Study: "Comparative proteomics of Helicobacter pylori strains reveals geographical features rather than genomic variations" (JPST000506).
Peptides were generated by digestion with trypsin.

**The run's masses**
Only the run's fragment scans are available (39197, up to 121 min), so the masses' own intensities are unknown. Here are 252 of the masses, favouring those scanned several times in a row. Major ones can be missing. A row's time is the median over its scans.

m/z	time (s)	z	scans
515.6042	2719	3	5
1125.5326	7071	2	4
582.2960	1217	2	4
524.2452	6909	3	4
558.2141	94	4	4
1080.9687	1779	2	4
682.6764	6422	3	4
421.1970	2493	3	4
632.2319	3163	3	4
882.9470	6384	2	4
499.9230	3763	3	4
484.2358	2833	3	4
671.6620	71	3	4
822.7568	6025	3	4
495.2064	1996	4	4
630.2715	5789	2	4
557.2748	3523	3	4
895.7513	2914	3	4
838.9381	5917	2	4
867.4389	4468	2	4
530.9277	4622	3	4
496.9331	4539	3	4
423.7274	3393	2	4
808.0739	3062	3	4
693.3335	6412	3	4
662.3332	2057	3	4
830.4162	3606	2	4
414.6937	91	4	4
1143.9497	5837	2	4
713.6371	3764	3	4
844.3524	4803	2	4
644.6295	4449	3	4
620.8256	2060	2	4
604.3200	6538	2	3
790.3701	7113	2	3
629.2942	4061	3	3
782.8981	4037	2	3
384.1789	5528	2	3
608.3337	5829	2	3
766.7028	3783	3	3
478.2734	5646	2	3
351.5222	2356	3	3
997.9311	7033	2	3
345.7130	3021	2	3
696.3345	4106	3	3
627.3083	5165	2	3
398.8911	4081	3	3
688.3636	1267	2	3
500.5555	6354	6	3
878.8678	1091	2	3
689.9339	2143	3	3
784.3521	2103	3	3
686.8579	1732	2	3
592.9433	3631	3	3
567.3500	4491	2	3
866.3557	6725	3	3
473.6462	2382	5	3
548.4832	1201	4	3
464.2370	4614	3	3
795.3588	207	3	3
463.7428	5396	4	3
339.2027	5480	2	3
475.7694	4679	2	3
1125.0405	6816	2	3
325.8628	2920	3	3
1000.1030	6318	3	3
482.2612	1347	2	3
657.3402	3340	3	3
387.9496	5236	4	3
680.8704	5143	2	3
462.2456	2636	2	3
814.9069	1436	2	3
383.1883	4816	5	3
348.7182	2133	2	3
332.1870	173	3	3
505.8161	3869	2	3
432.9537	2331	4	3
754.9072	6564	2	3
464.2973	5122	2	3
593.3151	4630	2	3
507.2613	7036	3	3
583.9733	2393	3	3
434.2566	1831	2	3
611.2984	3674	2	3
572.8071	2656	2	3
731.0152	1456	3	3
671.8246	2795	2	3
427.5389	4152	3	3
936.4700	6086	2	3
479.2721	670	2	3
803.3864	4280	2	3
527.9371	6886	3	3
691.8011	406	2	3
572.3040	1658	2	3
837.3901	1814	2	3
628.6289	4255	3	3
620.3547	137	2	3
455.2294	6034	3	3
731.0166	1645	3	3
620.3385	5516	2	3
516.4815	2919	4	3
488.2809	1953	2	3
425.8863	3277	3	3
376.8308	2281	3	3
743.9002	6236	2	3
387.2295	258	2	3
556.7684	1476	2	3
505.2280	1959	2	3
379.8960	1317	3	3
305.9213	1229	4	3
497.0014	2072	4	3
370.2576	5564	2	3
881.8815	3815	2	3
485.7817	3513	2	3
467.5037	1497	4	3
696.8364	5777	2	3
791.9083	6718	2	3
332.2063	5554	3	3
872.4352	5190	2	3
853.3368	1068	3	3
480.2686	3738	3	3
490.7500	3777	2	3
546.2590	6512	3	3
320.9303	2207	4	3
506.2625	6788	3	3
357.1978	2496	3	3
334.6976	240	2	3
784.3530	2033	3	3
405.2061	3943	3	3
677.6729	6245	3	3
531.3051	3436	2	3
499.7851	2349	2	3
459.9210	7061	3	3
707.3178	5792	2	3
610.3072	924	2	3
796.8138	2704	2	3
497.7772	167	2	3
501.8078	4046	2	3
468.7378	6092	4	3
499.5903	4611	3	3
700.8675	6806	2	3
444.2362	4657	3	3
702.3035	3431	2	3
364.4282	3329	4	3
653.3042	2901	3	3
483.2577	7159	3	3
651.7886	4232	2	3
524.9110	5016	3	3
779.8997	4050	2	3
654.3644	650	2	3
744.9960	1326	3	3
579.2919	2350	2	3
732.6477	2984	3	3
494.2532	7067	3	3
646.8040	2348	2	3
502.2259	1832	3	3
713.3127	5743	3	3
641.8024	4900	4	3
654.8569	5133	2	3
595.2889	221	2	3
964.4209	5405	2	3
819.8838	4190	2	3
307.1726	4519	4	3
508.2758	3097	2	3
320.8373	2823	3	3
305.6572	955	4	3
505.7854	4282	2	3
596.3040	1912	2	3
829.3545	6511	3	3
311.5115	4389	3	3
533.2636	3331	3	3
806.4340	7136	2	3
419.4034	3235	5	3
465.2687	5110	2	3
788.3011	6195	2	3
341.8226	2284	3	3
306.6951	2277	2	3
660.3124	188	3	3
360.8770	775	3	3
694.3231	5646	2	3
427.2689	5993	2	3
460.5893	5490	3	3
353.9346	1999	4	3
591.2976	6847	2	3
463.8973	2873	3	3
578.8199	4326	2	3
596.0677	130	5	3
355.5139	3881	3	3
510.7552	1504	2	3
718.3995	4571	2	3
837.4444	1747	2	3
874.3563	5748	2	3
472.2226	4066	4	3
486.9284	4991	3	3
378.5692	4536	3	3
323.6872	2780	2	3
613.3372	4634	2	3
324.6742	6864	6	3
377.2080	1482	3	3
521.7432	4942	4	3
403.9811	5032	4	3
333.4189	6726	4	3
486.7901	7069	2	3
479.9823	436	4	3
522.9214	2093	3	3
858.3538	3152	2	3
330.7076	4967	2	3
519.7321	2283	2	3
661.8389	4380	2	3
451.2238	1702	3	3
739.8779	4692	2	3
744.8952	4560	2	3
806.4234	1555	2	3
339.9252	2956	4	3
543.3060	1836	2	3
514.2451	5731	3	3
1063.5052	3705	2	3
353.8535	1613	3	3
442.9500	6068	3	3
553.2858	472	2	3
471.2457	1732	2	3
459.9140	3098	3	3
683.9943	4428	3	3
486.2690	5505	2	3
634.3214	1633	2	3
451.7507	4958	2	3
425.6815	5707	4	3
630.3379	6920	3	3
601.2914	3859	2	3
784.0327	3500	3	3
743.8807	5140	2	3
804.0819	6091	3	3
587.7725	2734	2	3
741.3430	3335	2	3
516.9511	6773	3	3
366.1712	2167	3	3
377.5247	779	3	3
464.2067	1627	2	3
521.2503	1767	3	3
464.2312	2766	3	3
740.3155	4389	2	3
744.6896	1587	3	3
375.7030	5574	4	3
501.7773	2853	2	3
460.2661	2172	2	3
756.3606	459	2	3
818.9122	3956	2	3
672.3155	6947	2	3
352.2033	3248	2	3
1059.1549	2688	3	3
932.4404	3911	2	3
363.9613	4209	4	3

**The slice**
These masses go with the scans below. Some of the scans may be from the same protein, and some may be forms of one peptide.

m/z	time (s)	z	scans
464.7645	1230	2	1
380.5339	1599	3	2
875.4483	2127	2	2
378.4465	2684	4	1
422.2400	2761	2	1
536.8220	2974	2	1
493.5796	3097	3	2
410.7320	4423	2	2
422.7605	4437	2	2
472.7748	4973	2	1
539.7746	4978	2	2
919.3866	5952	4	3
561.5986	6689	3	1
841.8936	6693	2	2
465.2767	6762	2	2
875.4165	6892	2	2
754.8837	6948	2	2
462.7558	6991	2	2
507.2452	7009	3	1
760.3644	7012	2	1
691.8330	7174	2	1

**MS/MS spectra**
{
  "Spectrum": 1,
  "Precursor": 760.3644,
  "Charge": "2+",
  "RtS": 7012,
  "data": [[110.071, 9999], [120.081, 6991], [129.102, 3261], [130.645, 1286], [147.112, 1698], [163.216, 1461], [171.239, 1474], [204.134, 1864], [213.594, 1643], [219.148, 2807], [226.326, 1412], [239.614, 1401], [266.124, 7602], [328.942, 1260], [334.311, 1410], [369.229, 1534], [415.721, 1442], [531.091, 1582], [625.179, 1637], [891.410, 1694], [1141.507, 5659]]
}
Marked peaks: y(1) 147.11, y(2) 204.13, y(8) 891.41, y(10) 1141.51, b(3) 266.12, y(1)-H2O 129.10, Imm-H 110.07
Potential peptides: {"AGHLSYLGDC[Carbamidomethyl]EIGK": "fairly confident"}
Protein: Bifunctional protein GlmU (glmU, A0A7K1P3M2)

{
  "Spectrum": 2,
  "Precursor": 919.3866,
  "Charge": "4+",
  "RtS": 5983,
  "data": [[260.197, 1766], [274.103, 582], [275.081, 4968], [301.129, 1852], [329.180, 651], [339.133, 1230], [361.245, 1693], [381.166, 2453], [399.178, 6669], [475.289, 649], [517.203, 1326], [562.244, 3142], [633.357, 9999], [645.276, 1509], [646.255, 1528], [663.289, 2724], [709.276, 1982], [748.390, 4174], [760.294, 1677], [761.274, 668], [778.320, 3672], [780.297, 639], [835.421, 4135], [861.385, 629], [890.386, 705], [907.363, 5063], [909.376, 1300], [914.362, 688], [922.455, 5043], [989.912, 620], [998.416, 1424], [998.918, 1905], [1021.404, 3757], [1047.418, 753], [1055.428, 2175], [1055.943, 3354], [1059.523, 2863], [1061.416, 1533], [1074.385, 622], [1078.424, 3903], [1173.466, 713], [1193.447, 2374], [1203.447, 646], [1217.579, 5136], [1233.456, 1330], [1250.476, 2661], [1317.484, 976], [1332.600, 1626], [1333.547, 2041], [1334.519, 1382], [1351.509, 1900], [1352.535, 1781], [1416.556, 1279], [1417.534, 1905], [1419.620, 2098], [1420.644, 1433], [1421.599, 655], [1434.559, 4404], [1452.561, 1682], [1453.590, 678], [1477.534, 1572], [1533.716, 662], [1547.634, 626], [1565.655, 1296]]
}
Marked peaks: no ion series assigned
Potential peptides: no peptide assigned

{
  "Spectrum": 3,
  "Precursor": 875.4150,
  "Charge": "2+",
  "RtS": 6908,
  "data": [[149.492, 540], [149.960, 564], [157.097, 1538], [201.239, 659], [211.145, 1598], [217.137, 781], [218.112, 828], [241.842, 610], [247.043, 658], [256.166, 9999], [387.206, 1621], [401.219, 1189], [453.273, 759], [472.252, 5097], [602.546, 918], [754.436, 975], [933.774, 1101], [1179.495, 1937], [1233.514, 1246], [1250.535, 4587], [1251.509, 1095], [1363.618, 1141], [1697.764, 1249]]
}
Marked peaks: y(4) 472.25, y(10) 1179.50, y(11) 1250.54, y(12) 1363.62, b(2) 157.10, b(3) 256.17, b(4) 387.21, y(11)-NH3 1233.51
Potential peptides: {"GVVMIASNYNDNPNNK": "fairly confident"}
Protein: CAG pathogenicity island protein 12 (cagT, Q9ZLU5)

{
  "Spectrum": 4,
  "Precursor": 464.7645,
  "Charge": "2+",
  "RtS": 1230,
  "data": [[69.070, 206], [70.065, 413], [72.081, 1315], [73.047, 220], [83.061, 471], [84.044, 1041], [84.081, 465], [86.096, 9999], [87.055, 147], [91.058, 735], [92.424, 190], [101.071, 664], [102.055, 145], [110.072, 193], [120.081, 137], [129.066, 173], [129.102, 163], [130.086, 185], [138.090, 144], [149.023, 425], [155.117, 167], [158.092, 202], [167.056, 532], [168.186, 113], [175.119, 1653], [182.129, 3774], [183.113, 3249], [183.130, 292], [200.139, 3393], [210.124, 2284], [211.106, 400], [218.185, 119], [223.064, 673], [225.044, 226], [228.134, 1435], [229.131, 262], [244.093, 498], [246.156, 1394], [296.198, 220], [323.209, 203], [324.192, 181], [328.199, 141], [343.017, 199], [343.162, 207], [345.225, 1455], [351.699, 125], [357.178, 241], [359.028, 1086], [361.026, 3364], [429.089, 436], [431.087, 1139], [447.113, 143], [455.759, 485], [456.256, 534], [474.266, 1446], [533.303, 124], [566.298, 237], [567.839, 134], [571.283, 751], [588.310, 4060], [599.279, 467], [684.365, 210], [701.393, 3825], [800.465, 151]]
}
Marked peaks: y(1) 175.12, y(2) 246.16, y(3) 345.23, y(4) 474.27, y(5) 588.31, y(6) 701.39, y(7) 800.47, b(2) 228.13, y(1)-NH3 158.09, y(2)-NH3 229.13, y(3)-NH3 328.20, y(5)-NH3 571.28, y(6)-NH3 684.37, b(2)-H2O 210.12, b(2)-NH3 211.11, b(3)-H2O 323.21, b(3)-NH3 324.19, b(5)-H2O 566.30, a(1) 101.07, a(2) 200.14, parent-H2O++ 455.76, parent-NH3++ 456.26, int. NE 244.09, int. NEV 343.16, int. INE 357.18, Imm-V 72.08, Imm-E-H2O 84.04, Imm-L/I 86.10, Imm-N 87.06, Imm-E 102.06
Potential peptides: {"QVINEVAR": "confident"}
Protein: CAG pathogenicity island protein 12 (cagT, Q9ZLU5)

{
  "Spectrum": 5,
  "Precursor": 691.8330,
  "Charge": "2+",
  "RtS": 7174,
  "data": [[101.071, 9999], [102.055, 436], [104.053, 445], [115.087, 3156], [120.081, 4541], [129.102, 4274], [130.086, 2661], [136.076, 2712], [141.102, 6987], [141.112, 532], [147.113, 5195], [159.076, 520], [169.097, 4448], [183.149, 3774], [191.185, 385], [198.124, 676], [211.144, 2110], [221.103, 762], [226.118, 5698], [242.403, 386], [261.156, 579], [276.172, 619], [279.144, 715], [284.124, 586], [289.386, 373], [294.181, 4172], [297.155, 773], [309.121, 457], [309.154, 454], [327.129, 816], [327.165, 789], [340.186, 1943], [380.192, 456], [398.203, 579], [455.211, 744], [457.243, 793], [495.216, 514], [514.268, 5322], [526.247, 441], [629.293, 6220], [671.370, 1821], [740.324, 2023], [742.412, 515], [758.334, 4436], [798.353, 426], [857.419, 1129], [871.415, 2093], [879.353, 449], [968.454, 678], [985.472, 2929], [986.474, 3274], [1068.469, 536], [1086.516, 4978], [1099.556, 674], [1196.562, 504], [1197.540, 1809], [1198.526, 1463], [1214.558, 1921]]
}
Marked peaks: y(1) 147.11, y(2) 294.18, y(3) 457.24, y(4) 514.27, y(5) 629.29, y(6) 758.33, y(7) 871.42, y(8) 985.47, y(9) 1086.52, y(10) 1214.56, b(2) 169.10, b(3) 297.16, b(4) 398.20, y(1)-H2O 129.10, y(1)-NH3 130.09, y(2)-H2O 276.17, y(6)-H2O 740.32, y(10)-H2O 1196.56, y(10)-NH3 1197.54, b(3)-H2O 279.14, b(4)-H2O 380.19, b(5)-NH3 495.22, a(2) 141.10, int. PQ-CO 198.12, int. PQ 226.12, int. PQT-H2O 309.15, int. PQT 327.17, Imm-Q 101.07, Imm-E 102.06, Imm-F 120.08, Imm-Y 136.08, y(8) M+1 986.47
Potential peptides: {"APQTNIEN[Deamidated]GYFK": "confident"}
Protein: Bifunctional protein GlmU (glmU, A0A7K1P3M2)

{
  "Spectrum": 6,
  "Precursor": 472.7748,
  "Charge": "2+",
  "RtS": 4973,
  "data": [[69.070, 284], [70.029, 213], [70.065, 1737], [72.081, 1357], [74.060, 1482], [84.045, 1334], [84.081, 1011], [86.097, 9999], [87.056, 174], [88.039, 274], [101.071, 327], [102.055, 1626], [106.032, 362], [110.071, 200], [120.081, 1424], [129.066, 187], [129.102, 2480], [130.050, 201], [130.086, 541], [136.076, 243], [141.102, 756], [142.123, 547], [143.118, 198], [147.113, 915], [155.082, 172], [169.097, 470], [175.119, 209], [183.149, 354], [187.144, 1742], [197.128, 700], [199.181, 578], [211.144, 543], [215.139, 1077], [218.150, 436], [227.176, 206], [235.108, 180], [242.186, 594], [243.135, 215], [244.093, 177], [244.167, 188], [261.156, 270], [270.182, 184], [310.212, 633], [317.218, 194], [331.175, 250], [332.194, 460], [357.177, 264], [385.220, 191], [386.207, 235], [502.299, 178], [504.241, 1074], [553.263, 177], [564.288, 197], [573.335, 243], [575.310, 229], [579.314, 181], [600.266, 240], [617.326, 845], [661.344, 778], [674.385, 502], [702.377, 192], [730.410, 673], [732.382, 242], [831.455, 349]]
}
Marked peaks: y(1) 147.11, y(2) 261.16, y(3) 332.19, y(5) 504.24, y(6) 617.33, y(7) 730.41, y(8) 831.46, b(2) 215.14, y(1)-H2O 129.10, y(1)-NH3 130.09, b(2)-H2O 197.13, b(3)-H2O 310.21, a(2) 187.14, int. LI-CO 199.18, int. LI 227.18, int. GDA 244.09, int. IGDA 357.18, Imm-T 74.06, Imm-K-NH3 84.08, Imm-L/I 86.10, Imm-N 87.06, Imm-D 88.04
Potential peptides: {"ITLIGDANK": "confident"}
Protein: CAG pathogenicity island protein 12 (cagT, Q9ZLU5)

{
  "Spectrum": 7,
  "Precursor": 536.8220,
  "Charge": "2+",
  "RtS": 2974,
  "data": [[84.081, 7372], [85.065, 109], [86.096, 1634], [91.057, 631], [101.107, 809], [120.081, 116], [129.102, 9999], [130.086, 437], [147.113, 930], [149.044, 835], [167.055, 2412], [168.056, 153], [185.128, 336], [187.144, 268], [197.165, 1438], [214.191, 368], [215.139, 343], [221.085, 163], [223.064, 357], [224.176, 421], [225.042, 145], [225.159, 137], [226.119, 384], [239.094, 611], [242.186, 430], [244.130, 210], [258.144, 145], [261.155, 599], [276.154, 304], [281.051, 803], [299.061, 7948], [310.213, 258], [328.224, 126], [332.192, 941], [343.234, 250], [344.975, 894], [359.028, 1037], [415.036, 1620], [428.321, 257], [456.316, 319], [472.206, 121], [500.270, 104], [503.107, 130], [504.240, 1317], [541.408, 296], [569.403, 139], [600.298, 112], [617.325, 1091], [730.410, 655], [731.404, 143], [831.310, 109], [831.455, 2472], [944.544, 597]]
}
Against scan 6, this peptide measures about 128.09 Da heavier. Shared peaks include scan 6's y(1), y(2), y(3), y(5), y(6), y(7) and y(8). Moved by the same mass: that scan's b(2) to 343.23 (b(3) here).
Marked peaks: y(1) 147.11, y(2) 261.16, y(3) 332.19, y(5) 504.24, y(6) 617.33, y(7) 730.41, y(8) 831.46, y(9) 944.54, b(2) 242.19, b(3) 343.23, b(4) 456.32, b(5) 569.40, y(1)-H2O 129.10, y(1)-NH3 130.09, y(2)-NH3 244.13, y(6)-NH3 600.30, b(2)-H2O 224.18, b(2)-NH3 225.16, a(1) 101.11, a(2) 214.19, a(4) 428.32, a(5) 541.41, int. ITL-H2O 310.21, int. ITL 328.22, Imm-K-NH3 84.08, Imm-L/I 86.10
Potential peptides: {"KITLIGDANK": "confident"}
Protein: CAG pathogenicity island protein 12 (cagT, Q9ZLU5)

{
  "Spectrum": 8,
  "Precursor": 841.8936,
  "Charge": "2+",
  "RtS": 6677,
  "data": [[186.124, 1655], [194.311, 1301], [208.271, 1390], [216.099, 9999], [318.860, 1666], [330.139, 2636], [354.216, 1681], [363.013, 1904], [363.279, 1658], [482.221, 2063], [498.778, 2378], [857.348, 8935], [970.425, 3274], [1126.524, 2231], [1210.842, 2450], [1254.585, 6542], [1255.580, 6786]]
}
Marked peaks: y(4) 482.22, y(7) 857.35, y(8) 970.43, y(10) 1126.52, y(12) 1254.59, b(2) 216.10, b(3) 330.14, y(2)-H2O 186.12, y(12) M+1 1255.58
Potential peptides: {"NTNVGAGVITC[Carbamidomethyl]NYDGK": "fairly confident"}
Protein: Bifunctional protein GlmU (glmU, A0A7K1P3M2)

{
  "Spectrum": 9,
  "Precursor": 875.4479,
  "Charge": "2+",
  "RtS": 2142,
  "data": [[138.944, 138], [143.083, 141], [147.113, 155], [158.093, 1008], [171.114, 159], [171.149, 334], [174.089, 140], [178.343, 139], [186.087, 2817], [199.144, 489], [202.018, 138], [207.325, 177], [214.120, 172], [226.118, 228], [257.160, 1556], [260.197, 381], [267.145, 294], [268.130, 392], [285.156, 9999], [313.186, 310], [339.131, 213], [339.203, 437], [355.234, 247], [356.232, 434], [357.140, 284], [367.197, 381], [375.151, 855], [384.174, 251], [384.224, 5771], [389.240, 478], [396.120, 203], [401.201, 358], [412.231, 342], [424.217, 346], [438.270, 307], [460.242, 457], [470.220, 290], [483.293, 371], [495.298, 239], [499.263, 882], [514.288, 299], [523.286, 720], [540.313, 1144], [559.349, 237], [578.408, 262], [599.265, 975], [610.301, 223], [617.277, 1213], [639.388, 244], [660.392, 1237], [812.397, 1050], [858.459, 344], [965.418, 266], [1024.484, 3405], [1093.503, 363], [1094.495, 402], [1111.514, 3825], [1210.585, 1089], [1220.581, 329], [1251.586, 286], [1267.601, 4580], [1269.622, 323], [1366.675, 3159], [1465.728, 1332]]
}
Marked peaks: y(1) 147.11, y(3) 412.23, y(4) 499.26, y(7) 812.40, y(9) 1024.48, y(10) 1111.51, y(11) 1210.59, y(12) 1267.60, y(13) 1366.68, y(14) 1465.73, b(2) 186.09, b(3) 285.16, b(4) 384.22, b(5) 483.29, b(6) 540.31, b(7) 639.39, y(5)-NH3 610.30, y(10)-H2O 1093.50, y(10)-NH3 1094.50, b(3)-H2O 267.15, b(3)-NH3 268.13, b(4)-NH3 367.20, b(6)-NH3 523.29, a(2) 158.09, a(3) 257.16, a(4) 356.23, int. AV 171.11, int. VV-CO 171.15, int. VV 199.14, int. VVVG 355.23
Potential peptides: {"NAVVVGVSPDNAQSHQK": "confident"}
Protein: Putative peroxiredoxin bcp (bcp, A0ABD7CAH1)

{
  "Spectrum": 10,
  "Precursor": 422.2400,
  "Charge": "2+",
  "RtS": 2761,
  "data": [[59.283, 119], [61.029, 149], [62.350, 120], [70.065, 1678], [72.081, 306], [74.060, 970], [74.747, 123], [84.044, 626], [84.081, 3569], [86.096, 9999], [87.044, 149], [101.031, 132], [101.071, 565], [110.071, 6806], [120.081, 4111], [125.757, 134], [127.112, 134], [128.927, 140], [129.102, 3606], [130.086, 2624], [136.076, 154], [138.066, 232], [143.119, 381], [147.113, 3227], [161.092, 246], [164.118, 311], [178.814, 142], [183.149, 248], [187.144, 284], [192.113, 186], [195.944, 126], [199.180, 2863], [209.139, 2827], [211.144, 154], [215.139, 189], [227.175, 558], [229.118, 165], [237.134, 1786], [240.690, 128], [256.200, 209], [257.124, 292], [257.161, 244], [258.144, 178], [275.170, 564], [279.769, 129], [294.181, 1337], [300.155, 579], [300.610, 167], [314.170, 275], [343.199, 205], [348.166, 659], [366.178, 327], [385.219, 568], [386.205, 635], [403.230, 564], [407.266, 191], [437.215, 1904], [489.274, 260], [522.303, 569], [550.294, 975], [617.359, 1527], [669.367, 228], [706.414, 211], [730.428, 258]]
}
Marked peaks: y(1) 147.11, y(2) 294.18, y(3) 407.27, y(6) 706.41, b(2) 237.13, b(3) 366.18, b(4) 437.22, b(5) 550.29, y(1)-H2O 129.10, y(1)-NH3 130.09, b(3)-H2O 348.17, a(2) 209.14, a(5) 522.30, int. VE 229.12, int. VEA 300.16, int. EAL 314.17, Imm-V 72.08, Imm-E-H2O 84.04, Imm-K-NH3 84.08, Imm-L/I 86.10, Imm-H 110.07, Imm-F 120.08
Potential peptides: {"HVEALFK": "confident"}
Protein: Carboxy-S-adenosyl-L-methionine synthase (cmoA, O25150)

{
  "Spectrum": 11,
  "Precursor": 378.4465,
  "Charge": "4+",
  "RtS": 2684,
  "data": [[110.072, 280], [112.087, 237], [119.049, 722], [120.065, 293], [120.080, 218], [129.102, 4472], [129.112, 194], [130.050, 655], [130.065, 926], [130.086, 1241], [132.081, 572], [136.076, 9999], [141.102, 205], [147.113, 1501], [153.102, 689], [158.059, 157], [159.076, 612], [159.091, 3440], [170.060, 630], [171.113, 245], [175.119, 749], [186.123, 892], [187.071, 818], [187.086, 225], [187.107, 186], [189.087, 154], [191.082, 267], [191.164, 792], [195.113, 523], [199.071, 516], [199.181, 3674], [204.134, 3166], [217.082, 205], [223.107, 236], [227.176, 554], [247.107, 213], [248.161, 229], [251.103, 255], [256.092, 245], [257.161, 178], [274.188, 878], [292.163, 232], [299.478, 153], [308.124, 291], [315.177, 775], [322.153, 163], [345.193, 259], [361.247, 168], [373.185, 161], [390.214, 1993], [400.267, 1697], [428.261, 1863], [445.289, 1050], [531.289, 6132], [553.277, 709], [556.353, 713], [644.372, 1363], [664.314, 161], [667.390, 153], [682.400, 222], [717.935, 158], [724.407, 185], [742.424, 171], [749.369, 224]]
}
Marked peaks: y(1) 147.11, y(2) 204.13, y(3) 390.21, y(4) 553.28, b(3) 315.18, b(4) 428.26, b(5) 556.35, b(5)+++ 186.12, b(7) 742.42, y(1)-H2O 129.10, y(1)-NH3 130.09, y(2)-NH3 187.11, y(3)-NH3 373.19, y(5)-H2O 664.31, b(7)-H2O 724.41, a(1) 129.11, a(4) 400.27, int. TG 159.08, int. GI 171.11, int. GE 187.07, int. ES-CO 189.09, int. ES-H2O 199.07, int. ES 217.08, Imm-R-NH3 112.09, Imm-Y 136.08, Imm-W 159.09
Potential peptides: {"RTGIKGESEYWGK": "confident"}
Protein: Thioredoxin reductase (trxB, P56431)

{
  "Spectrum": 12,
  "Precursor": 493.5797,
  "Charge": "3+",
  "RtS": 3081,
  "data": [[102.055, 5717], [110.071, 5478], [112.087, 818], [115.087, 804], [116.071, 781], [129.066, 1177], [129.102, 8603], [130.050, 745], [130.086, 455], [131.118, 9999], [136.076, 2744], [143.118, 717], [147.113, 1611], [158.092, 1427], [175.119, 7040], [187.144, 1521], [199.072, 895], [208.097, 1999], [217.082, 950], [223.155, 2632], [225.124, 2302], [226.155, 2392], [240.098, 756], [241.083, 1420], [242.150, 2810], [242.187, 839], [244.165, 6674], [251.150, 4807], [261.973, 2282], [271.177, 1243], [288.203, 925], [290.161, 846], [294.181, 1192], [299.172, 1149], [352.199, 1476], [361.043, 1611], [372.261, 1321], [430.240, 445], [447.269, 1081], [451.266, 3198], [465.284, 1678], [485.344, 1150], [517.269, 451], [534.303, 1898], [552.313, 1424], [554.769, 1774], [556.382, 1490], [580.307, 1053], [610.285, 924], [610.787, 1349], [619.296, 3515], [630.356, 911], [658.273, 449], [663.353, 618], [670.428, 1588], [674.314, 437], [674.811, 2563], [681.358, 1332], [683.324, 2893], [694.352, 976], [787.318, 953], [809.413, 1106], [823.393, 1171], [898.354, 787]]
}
Marked peaks: y(1) 175.12, y(2) 288.20, y(3) 451.27, y(4) 580.31, y(5) 694.35, y(6) 823.39, y(8)++ 554.77, y(9)++ 619.30, y(10)++ 683.32, b(2) 242.15, y(1)-NH3 158.09, y(2)-NH3 271.18, y(9)-H2O++ 610.29, y(9)-NH3++ 610.79, y(10)-H2O++ 674.31, y(10)-NH3++ 674.81, b(2)-NH3 225.12, Imm-E 102.06, Imm-R-NH3 112.09, Imm-Y 136.08
Potential peptides: {"LQEERENEYLR": "confident"}
Protein: CAG pathogenicity island protein 12 (cagT, Q9ZLU5)
Probable second peptide in the scan: HLTLSEQNALKPK, 3+, precursor 493.62. Ions: y(1) 147.11, y(2) 244.17, b(2) 251.15, b(3) 352.20, y(3) 372.26, b(4) 465.28, y(4) 485.34, b(5) 552.31, y(5) 556.38, y(6) 670.43, b(6) 681.36, b(7) 809.41

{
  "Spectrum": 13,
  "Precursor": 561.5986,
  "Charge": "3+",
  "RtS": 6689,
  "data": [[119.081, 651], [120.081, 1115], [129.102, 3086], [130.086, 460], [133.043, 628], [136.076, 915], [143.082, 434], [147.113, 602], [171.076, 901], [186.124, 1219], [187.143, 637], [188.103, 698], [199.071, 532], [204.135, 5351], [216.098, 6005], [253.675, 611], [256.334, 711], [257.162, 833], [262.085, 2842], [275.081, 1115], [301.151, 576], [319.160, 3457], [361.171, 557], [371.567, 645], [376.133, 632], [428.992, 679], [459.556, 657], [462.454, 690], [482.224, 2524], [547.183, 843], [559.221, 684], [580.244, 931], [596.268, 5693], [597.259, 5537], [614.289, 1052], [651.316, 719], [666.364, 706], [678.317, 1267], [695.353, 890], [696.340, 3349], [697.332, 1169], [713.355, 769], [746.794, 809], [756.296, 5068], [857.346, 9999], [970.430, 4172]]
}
The same neutral mass as scan 8, at another charge and at about the same time. The peaks in common include scan 8's b(2), y(4), y(7) and y(8).
Marked peaks: y(1) 147.11, y(2) 204.14, y(3) 319.16, y(4) 482.22, y(5) 596.27, y(6) 756.30, y(7) 857.35, y(8) 970.43, b(2) 216.10, b(7) 614.29, b(8) 713.36, y(1)-H2O 129.10, y(1)-NH3 130.09, y(2)-H2O 186.12, y(3)-H2O 301.15, b(2)-NH3 199.07, b(7)-NH3 597.26, b(8)-H2O 695.35, a(2) 188.10, int. TC[Carbamidomethyl] 262.09, int. C[Carbamidomethyl]N 275.08, Imm-C(cam) 133.04, Imm-Y 136.08
Potential peptides: {"NTNVGAGVITC[Carbamidomethyl]NYDGK": "confident"}
Protein: Bifunctional protein GlmU (glmU, A0A7K1P3M2)

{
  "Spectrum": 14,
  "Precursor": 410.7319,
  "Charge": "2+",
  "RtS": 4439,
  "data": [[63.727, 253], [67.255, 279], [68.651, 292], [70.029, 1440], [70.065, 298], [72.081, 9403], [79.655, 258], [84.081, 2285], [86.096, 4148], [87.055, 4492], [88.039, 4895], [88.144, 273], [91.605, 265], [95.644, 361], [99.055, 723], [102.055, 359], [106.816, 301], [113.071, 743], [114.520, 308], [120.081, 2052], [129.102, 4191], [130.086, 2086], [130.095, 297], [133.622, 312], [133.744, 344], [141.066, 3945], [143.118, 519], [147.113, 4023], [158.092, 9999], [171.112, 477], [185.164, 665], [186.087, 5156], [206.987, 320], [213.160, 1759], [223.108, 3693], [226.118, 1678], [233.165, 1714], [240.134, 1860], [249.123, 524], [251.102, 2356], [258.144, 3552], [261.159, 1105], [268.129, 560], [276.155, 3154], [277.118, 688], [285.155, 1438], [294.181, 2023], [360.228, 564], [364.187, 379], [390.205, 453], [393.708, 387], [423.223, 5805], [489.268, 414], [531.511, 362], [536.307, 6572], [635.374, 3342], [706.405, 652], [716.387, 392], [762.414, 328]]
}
Marked peaks: y(1) 147.11, y(2) 276.16, y(3) 423.22, y(4) 536.31, y(5) 635.37, y(6) 706.41, b(2) 186.09, b(3) 285.16, y(1)-H2O 129.10, y(1)-NH3 130.09, y(2)-H2O 258.14, b(3)-NH3 268.13, a(1) 87.06, a(2) 158.09, int. AV-CO 143.12, int. AV 171.11, int. VL-CO 185.16, int. VL 213.16, int. LF-CO 233.17, int. FE-CO 249.12, int. LF 261.16, int. FE 277.12, int. VLF 360.23, int. LFE 390.21, int. VLFE 489.27, Imm-V 72.08, Imm-K-NH3 84.08, Imm-L/I 86.10, Imm-E 102.06, Imm-F 120.08
Potential peptides: {"NAVLFEK": "confident"}
Protein: Thioredoxin reductase (trxB, P56431)

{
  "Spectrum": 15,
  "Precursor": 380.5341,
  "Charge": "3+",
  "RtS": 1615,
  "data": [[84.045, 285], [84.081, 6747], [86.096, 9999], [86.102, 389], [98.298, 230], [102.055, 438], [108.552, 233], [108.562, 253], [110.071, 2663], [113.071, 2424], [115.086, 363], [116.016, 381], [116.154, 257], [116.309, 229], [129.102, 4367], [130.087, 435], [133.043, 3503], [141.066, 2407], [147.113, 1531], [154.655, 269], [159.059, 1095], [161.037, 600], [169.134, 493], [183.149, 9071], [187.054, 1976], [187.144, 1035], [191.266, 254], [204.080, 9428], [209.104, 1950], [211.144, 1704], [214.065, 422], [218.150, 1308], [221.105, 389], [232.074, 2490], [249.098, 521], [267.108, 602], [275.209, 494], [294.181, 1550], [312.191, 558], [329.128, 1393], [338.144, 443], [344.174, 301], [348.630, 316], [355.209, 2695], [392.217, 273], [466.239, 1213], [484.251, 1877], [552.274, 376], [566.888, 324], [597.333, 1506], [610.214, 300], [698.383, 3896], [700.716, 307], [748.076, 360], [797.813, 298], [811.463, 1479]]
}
Marked peaks: y(1) 147.11, y(2) 218.15, y(3) 355.21, y(4) 484.25, y(5) 597.33, y(6) 698.38, y(7) 811.46, b(2) 232.07, b(3) 329.13, y(1)-H2O 129.10, y(1)-NH3 130.09, y(4)-H2O 466.24, b(2)-H2O 214.07, a(1) 133.04, a(2) 204.08, int. PI-CO 183.15, int. HA 209.10, int. PI 211.14, int. EH-H2O 249.10, int. EH 267.11, int. PIT-H2O 294.18, int. PIT 312.19, int. EHA 338.14, Imm-E-H2O 84.05, Imm-K-NH3 84.08, Imm-L/I 86.10, Imm-E 102.06, Imm-H 110.07
Potential peptides: {"C[Carbamidomethyl]APITLEHAK": "confident"}
Protein: Thioredoxin reductase (trxB, P56431)

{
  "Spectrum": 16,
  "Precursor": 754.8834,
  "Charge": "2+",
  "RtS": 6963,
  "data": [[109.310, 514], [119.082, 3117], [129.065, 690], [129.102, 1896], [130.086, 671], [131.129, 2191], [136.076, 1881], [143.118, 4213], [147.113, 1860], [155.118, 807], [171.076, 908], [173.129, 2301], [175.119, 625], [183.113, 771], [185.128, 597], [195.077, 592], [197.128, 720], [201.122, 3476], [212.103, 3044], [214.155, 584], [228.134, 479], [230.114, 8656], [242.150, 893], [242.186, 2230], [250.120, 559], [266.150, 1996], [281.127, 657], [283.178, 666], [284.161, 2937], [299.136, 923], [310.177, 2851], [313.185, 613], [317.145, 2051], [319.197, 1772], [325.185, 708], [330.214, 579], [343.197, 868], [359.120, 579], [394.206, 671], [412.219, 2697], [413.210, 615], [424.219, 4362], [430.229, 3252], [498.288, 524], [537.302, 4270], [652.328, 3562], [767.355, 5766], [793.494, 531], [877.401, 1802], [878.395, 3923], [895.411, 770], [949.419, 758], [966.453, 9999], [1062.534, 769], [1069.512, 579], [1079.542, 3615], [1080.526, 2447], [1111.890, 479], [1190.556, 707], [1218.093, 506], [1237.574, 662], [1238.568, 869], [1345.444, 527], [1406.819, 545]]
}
Marked peaks: y(1) 147.11, y(2) 310.18, y(3) 424.22, y(4) 537.30, y(5) 652.33, y(6) 767.36, y(7) 895.41, y(8) 966.45, y(9) 1079.54, b(2) 201.12, b(4) 430.23, y(1)-H2O 129.10, y(1)-NH3 130.09, y(7)-H2O 877.40, y(7)-NH3 878.40, y(8)-NH3 949.42, y(10)-NH3 1190.56, b(2)-H2O 183.11, b(3)-H2O 284.16, b(4)-H2O 412.22, a(2) 173.13, int. IA 185.13, int. TQ-H2O 212.10, int. QI-CO 214.16, int. IN 228.13, int. TQ 230.11, int. QI 242.15, int. STQ-H2O 299.14, int. QIA 313.19, int. STQ 317.15, int. TQI-H2O 325.19, int. TQI 343.20, int. QN[Deamidated]D 359.12, Imm-Y 136.08
Potential peptides: {"LSTQIAQN[Deamidated]DINYK": "confident"}
Protein: Translation initiation factor IF-3 (infC, A0AAD1DAQ1)

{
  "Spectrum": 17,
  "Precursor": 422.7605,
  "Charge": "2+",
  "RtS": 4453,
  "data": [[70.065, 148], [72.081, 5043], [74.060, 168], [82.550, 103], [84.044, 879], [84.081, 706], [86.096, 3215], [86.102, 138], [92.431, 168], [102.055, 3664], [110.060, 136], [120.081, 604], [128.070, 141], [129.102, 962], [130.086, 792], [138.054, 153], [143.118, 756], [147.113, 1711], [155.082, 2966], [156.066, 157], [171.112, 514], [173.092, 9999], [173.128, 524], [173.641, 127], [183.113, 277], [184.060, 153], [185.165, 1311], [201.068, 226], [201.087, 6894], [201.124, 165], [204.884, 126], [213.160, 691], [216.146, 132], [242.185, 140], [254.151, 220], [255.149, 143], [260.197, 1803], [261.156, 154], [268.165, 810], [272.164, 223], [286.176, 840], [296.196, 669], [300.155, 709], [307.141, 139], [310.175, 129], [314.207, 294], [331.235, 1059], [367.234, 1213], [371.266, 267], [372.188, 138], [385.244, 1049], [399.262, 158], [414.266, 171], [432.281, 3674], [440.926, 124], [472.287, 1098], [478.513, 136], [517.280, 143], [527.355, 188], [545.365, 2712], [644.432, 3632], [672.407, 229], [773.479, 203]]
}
Marked peaks: y(1) 147.11, y(2) 260.20, y(3) 331.24, y(4) 432.28, y(5) 545.37, y(6) 644.43, y(7) 773.48, b(2) 201.09, b(3) 300.16, y(1)-H2O 129.10, y(1)-NH3 130.09, y(2)-H2O 242.19, y(3)-NH3 314.21, y(5)-H2O 527.36, a(2) 173.09, a(3) 272.16, int. VI-CO 185.17, int. VI 213.16, int. ITA-H2O 268.17, int. ITA 286.18, int. VITA 385.24, int. ITAL 399.26, Imm-V 72.08, Imm-T 74.06, Imm-E-H2O 84.04, Imm-K-NH3 84.08, Imm-L/I 86.10, Imm-E 102.06
Potential peptides: {"AEVITALK": "confident"}
Protein: Response regulator (F7218_01385, A0A0J8HCK5)

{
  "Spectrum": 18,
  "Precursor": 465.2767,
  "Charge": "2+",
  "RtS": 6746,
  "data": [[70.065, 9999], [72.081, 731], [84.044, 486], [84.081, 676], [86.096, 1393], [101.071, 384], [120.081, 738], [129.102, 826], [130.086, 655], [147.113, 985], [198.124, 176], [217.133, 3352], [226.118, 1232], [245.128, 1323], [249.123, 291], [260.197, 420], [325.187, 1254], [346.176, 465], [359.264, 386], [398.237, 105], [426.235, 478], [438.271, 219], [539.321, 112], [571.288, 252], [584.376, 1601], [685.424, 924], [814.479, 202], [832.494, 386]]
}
Marked peaks: y(1) 147.11, y(2) 260.20, y(3) 359.26, y(5) 584.38, y(6) 685.42, y(7) 832.49, b(2) 245.13, b(3) 346.18, b(5) 571.29, y(1)-H2O 129.10, y(1)-NH3 130.09, y(7)-H2O 814.48, a(2) 217.13, int. PQ-CO 198.12, int. PQ 226.12, int. FT 249.12, int. PQV 325.19, int. TPQV 426.24, int. PQVL 438.27, Imm-P 70.07, Imm-V 72.08, Imm-Q-NH3 84.04, Imm-K-NH3 84.08, Imm-L/I 86.10, Imm-Q 101.07, Imm-F 120.08
Potential peptides: {"PFTPQVLK": "confident"}
Protein: Response regulator (F7218_01385, A0A0J8HCK5)

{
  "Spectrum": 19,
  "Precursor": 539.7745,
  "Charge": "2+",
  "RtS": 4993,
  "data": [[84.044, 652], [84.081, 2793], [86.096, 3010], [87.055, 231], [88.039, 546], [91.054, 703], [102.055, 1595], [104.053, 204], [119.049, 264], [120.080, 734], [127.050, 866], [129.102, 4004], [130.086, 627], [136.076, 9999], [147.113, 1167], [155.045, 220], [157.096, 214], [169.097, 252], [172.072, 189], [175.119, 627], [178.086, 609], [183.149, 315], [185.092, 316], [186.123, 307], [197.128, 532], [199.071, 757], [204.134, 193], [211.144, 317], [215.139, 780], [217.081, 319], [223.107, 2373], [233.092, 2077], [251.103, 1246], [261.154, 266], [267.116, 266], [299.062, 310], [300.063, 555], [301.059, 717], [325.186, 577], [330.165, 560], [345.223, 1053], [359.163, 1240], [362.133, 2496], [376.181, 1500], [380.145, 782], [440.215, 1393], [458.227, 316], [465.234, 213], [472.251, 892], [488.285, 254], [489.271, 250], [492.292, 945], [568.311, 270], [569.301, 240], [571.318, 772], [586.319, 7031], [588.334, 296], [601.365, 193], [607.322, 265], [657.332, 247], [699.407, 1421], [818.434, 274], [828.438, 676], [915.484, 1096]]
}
Marked peaks: y(1) 147.11, y(3) 376.18, y(4) 489.27, y(5) 586.32, y(6) 699.41, y(7) 828.44, y(8) 915.48, b(2) 251.10, b(3) 380.15, y(1)-H2O 129.10, y(1)-NH3 130.09, y(5)-H2O 568.31, y(5)-NH3 569.30, b(2)-H2O 233.09, b(3)-H2O 362.13, a(2) 223.11, int. IP-CO 183.15, int. SE-H2O 199.07, int. IP 211.14, int. SE 217.08, int. PLN 325.19, int. SEI 330.17, int. PLND 440.22, Imm-E-H2O 84.04, Imm-K-NH3 84.08, Imm-L/I 86.10, Imm-N 87.06, Imm-D 88.04, Imm-E 102.06, Imm-Y 136.08
Potential peptides: {"YSEIPLNDK": "confident"}
Protein: CAG pathogenicity island protein 12 (cagT, Q9ZLU5)
Probable second peptide in the scan: RSDIVKPSELAGVGGK, 3+, precursor 538.31. Ions: y(2) 204.13, y(3) 261.15, b(4) 472.25, y(6) 488.29, b(5) 571.32, y(7) 601.37

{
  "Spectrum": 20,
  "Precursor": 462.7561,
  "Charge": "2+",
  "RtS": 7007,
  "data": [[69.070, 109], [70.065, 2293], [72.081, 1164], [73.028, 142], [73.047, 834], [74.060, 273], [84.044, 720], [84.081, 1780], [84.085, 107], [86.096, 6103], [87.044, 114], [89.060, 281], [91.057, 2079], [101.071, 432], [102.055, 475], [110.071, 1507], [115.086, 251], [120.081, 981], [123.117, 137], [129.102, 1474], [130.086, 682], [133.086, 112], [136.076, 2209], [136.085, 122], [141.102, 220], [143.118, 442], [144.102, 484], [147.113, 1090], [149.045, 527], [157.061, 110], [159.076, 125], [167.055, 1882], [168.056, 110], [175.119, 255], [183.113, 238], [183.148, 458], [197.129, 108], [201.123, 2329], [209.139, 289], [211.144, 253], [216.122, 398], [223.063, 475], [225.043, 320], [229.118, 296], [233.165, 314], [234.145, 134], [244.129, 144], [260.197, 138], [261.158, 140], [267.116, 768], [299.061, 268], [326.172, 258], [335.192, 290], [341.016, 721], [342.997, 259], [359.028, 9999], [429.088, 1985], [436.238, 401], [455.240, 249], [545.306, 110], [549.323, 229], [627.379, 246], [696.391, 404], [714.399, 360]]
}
Marked peaks: y(1) 147.11, y(2) 234.15, y(3) 335.19, y(4) 436.24, y(5) 549.32, y(6) 696.39, b(2) 229.12, y(1)-H2O 129.10, y(1)-NH3 130.09, a(2) 201.12, Imm-T 74.06, Imm-K-NH3 84.08, Imm-L/I 86.10, Imm-F 120.08
Potential peptides: {"DIFITTSK": "confident"}
Protein: Thiaminase II (tenA, A0AAE7P8M3)

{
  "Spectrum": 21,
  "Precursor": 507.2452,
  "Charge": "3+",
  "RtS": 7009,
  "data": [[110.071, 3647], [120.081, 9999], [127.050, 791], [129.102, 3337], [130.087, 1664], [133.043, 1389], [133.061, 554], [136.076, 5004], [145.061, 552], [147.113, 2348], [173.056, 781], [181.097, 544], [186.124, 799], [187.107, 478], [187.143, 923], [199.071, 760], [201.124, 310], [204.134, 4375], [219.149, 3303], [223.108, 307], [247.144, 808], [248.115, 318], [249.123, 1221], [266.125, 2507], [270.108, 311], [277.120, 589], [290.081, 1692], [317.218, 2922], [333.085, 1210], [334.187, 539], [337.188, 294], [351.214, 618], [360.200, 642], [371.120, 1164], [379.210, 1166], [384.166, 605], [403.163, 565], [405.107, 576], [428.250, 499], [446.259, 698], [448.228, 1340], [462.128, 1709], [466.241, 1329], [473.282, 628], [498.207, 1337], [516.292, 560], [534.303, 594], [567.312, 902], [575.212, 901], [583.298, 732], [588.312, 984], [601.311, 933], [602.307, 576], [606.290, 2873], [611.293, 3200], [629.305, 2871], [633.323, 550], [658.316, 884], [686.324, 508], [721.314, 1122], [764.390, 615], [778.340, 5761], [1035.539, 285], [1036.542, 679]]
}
Same neutral mass as scan 1, at another charge and at about the same time. Shared peaks include scan 1's b(3), y(1) and y(2).
Marked peaks: y(1) 147.11, y(2) 204.13, y(3) 317.22, y(4) 446.26, y(5) 606.29, y(6) 721.31, y(7) 778.34, b(3) 266.13, b(4) 379.21, b(5) 466.24, b(6) 629.31, y(1)-H2O 129.10, y(1)-NH3 130.09, y(2)-H2O 186.12, y(2)-NH3 187.11, y(4)-H2O 428.25, b(3)-H2O 248.12, b(5)-H2O 448.23, b(6)-H2O 611.29, a(4) 351.21, a(6) 601.31, int. GD-CO 145.06, int. GD 173.06, int. LS 201.12, int. C[Carbamidomethyl]E 290.08, int. GDC[Carbamidomethyl] 333.09, int. C[Carbamidomethyl]EI 403.16, int. DC[Carbamidomethyl]E 405.11, int. GDC[Carbamidomethyl]E 462.13, Imm-H 110.07, Imm-C(cam) 133.04, Imm-Y 136.08
Potential peptides: {"AGHLSYLGDC[Carbamidomethyl]EIGK": "confident"}
Protein: Bifunctional protein GlmU (glmU, A0A7K1P3M2)

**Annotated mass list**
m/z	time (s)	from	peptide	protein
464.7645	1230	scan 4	QVINEVAR	cagT
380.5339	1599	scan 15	C[Carbamidomethyl]APITLEHAK	trxB
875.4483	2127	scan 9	NAVVVGVSPDNAQSHQK	bcp
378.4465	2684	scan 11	RTGIKGESEYWGK	trxB
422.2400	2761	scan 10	HVEALFK	cmoA
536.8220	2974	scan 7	KITLIGDANK	cagT
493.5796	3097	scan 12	LQEERENEYLR	cagT
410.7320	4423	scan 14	NAVLFEK	trxB
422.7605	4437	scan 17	AEVITALK	Response regulator (A0A0J8HCK5)
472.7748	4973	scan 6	ITLIGDANK	cagT
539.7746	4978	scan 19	YSEIPLNDK	cagT
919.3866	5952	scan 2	unlabelled	-
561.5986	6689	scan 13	NTNVGAGVITC[Carbamidomethyl]NYDGK	glmU
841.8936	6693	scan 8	NTNVGAGVITC[Carbamidomethyl]NYDGK	glmU
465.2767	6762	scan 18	PFTPQVLK	Response regulator (A0A0J8HCK5)
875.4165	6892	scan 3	GVVMIASNYNDNPNNK	cagT
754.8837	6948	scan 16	LSTQIAQN[Deamidated]DINYK	infC
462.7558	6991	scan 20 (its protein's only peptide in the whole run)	DIFITTSK	tenA (rests on one peptide)
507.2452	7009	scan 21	AGHLSYLGDC[Carbamidomethyl]EIGK	glmU
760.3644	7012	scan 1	AGHLSYLGDC[Carbamidomethyl]EIGK	glmU
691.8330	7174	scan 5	APQTNIEN[Deamidated]GYFK	glmU

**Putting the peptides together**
- Scans 1, 5, 8, 13 and 21: 3 peptides of Bifunctional protein GlmU (glmU, A0A7K1P3M2). These scans cover residues 337-366 and 417-428 of its 433 residues.
- Scans 3, 4, 6, 7, 12 and 19: 6 peptides of CAG pathogenicity island protein 12 (cagT, Q9ZLU5). These scans cover residues 47-55, 92-101, 130-145, 180-187 and 260-270 of its 280 residues.
- Scans 11, 14 and 15: 3 peptides of Thioredoxin reductase (trxB, P56431). These scans cover residues 27-33, 116-128 and 180-189 of its 311 residues.
- Scans 17 and 18: 2 peptides of Response regulator (F7218_01385, A0A0J8HCK5). These scans cover residues 89-96 and 106-113 of its 124 residues.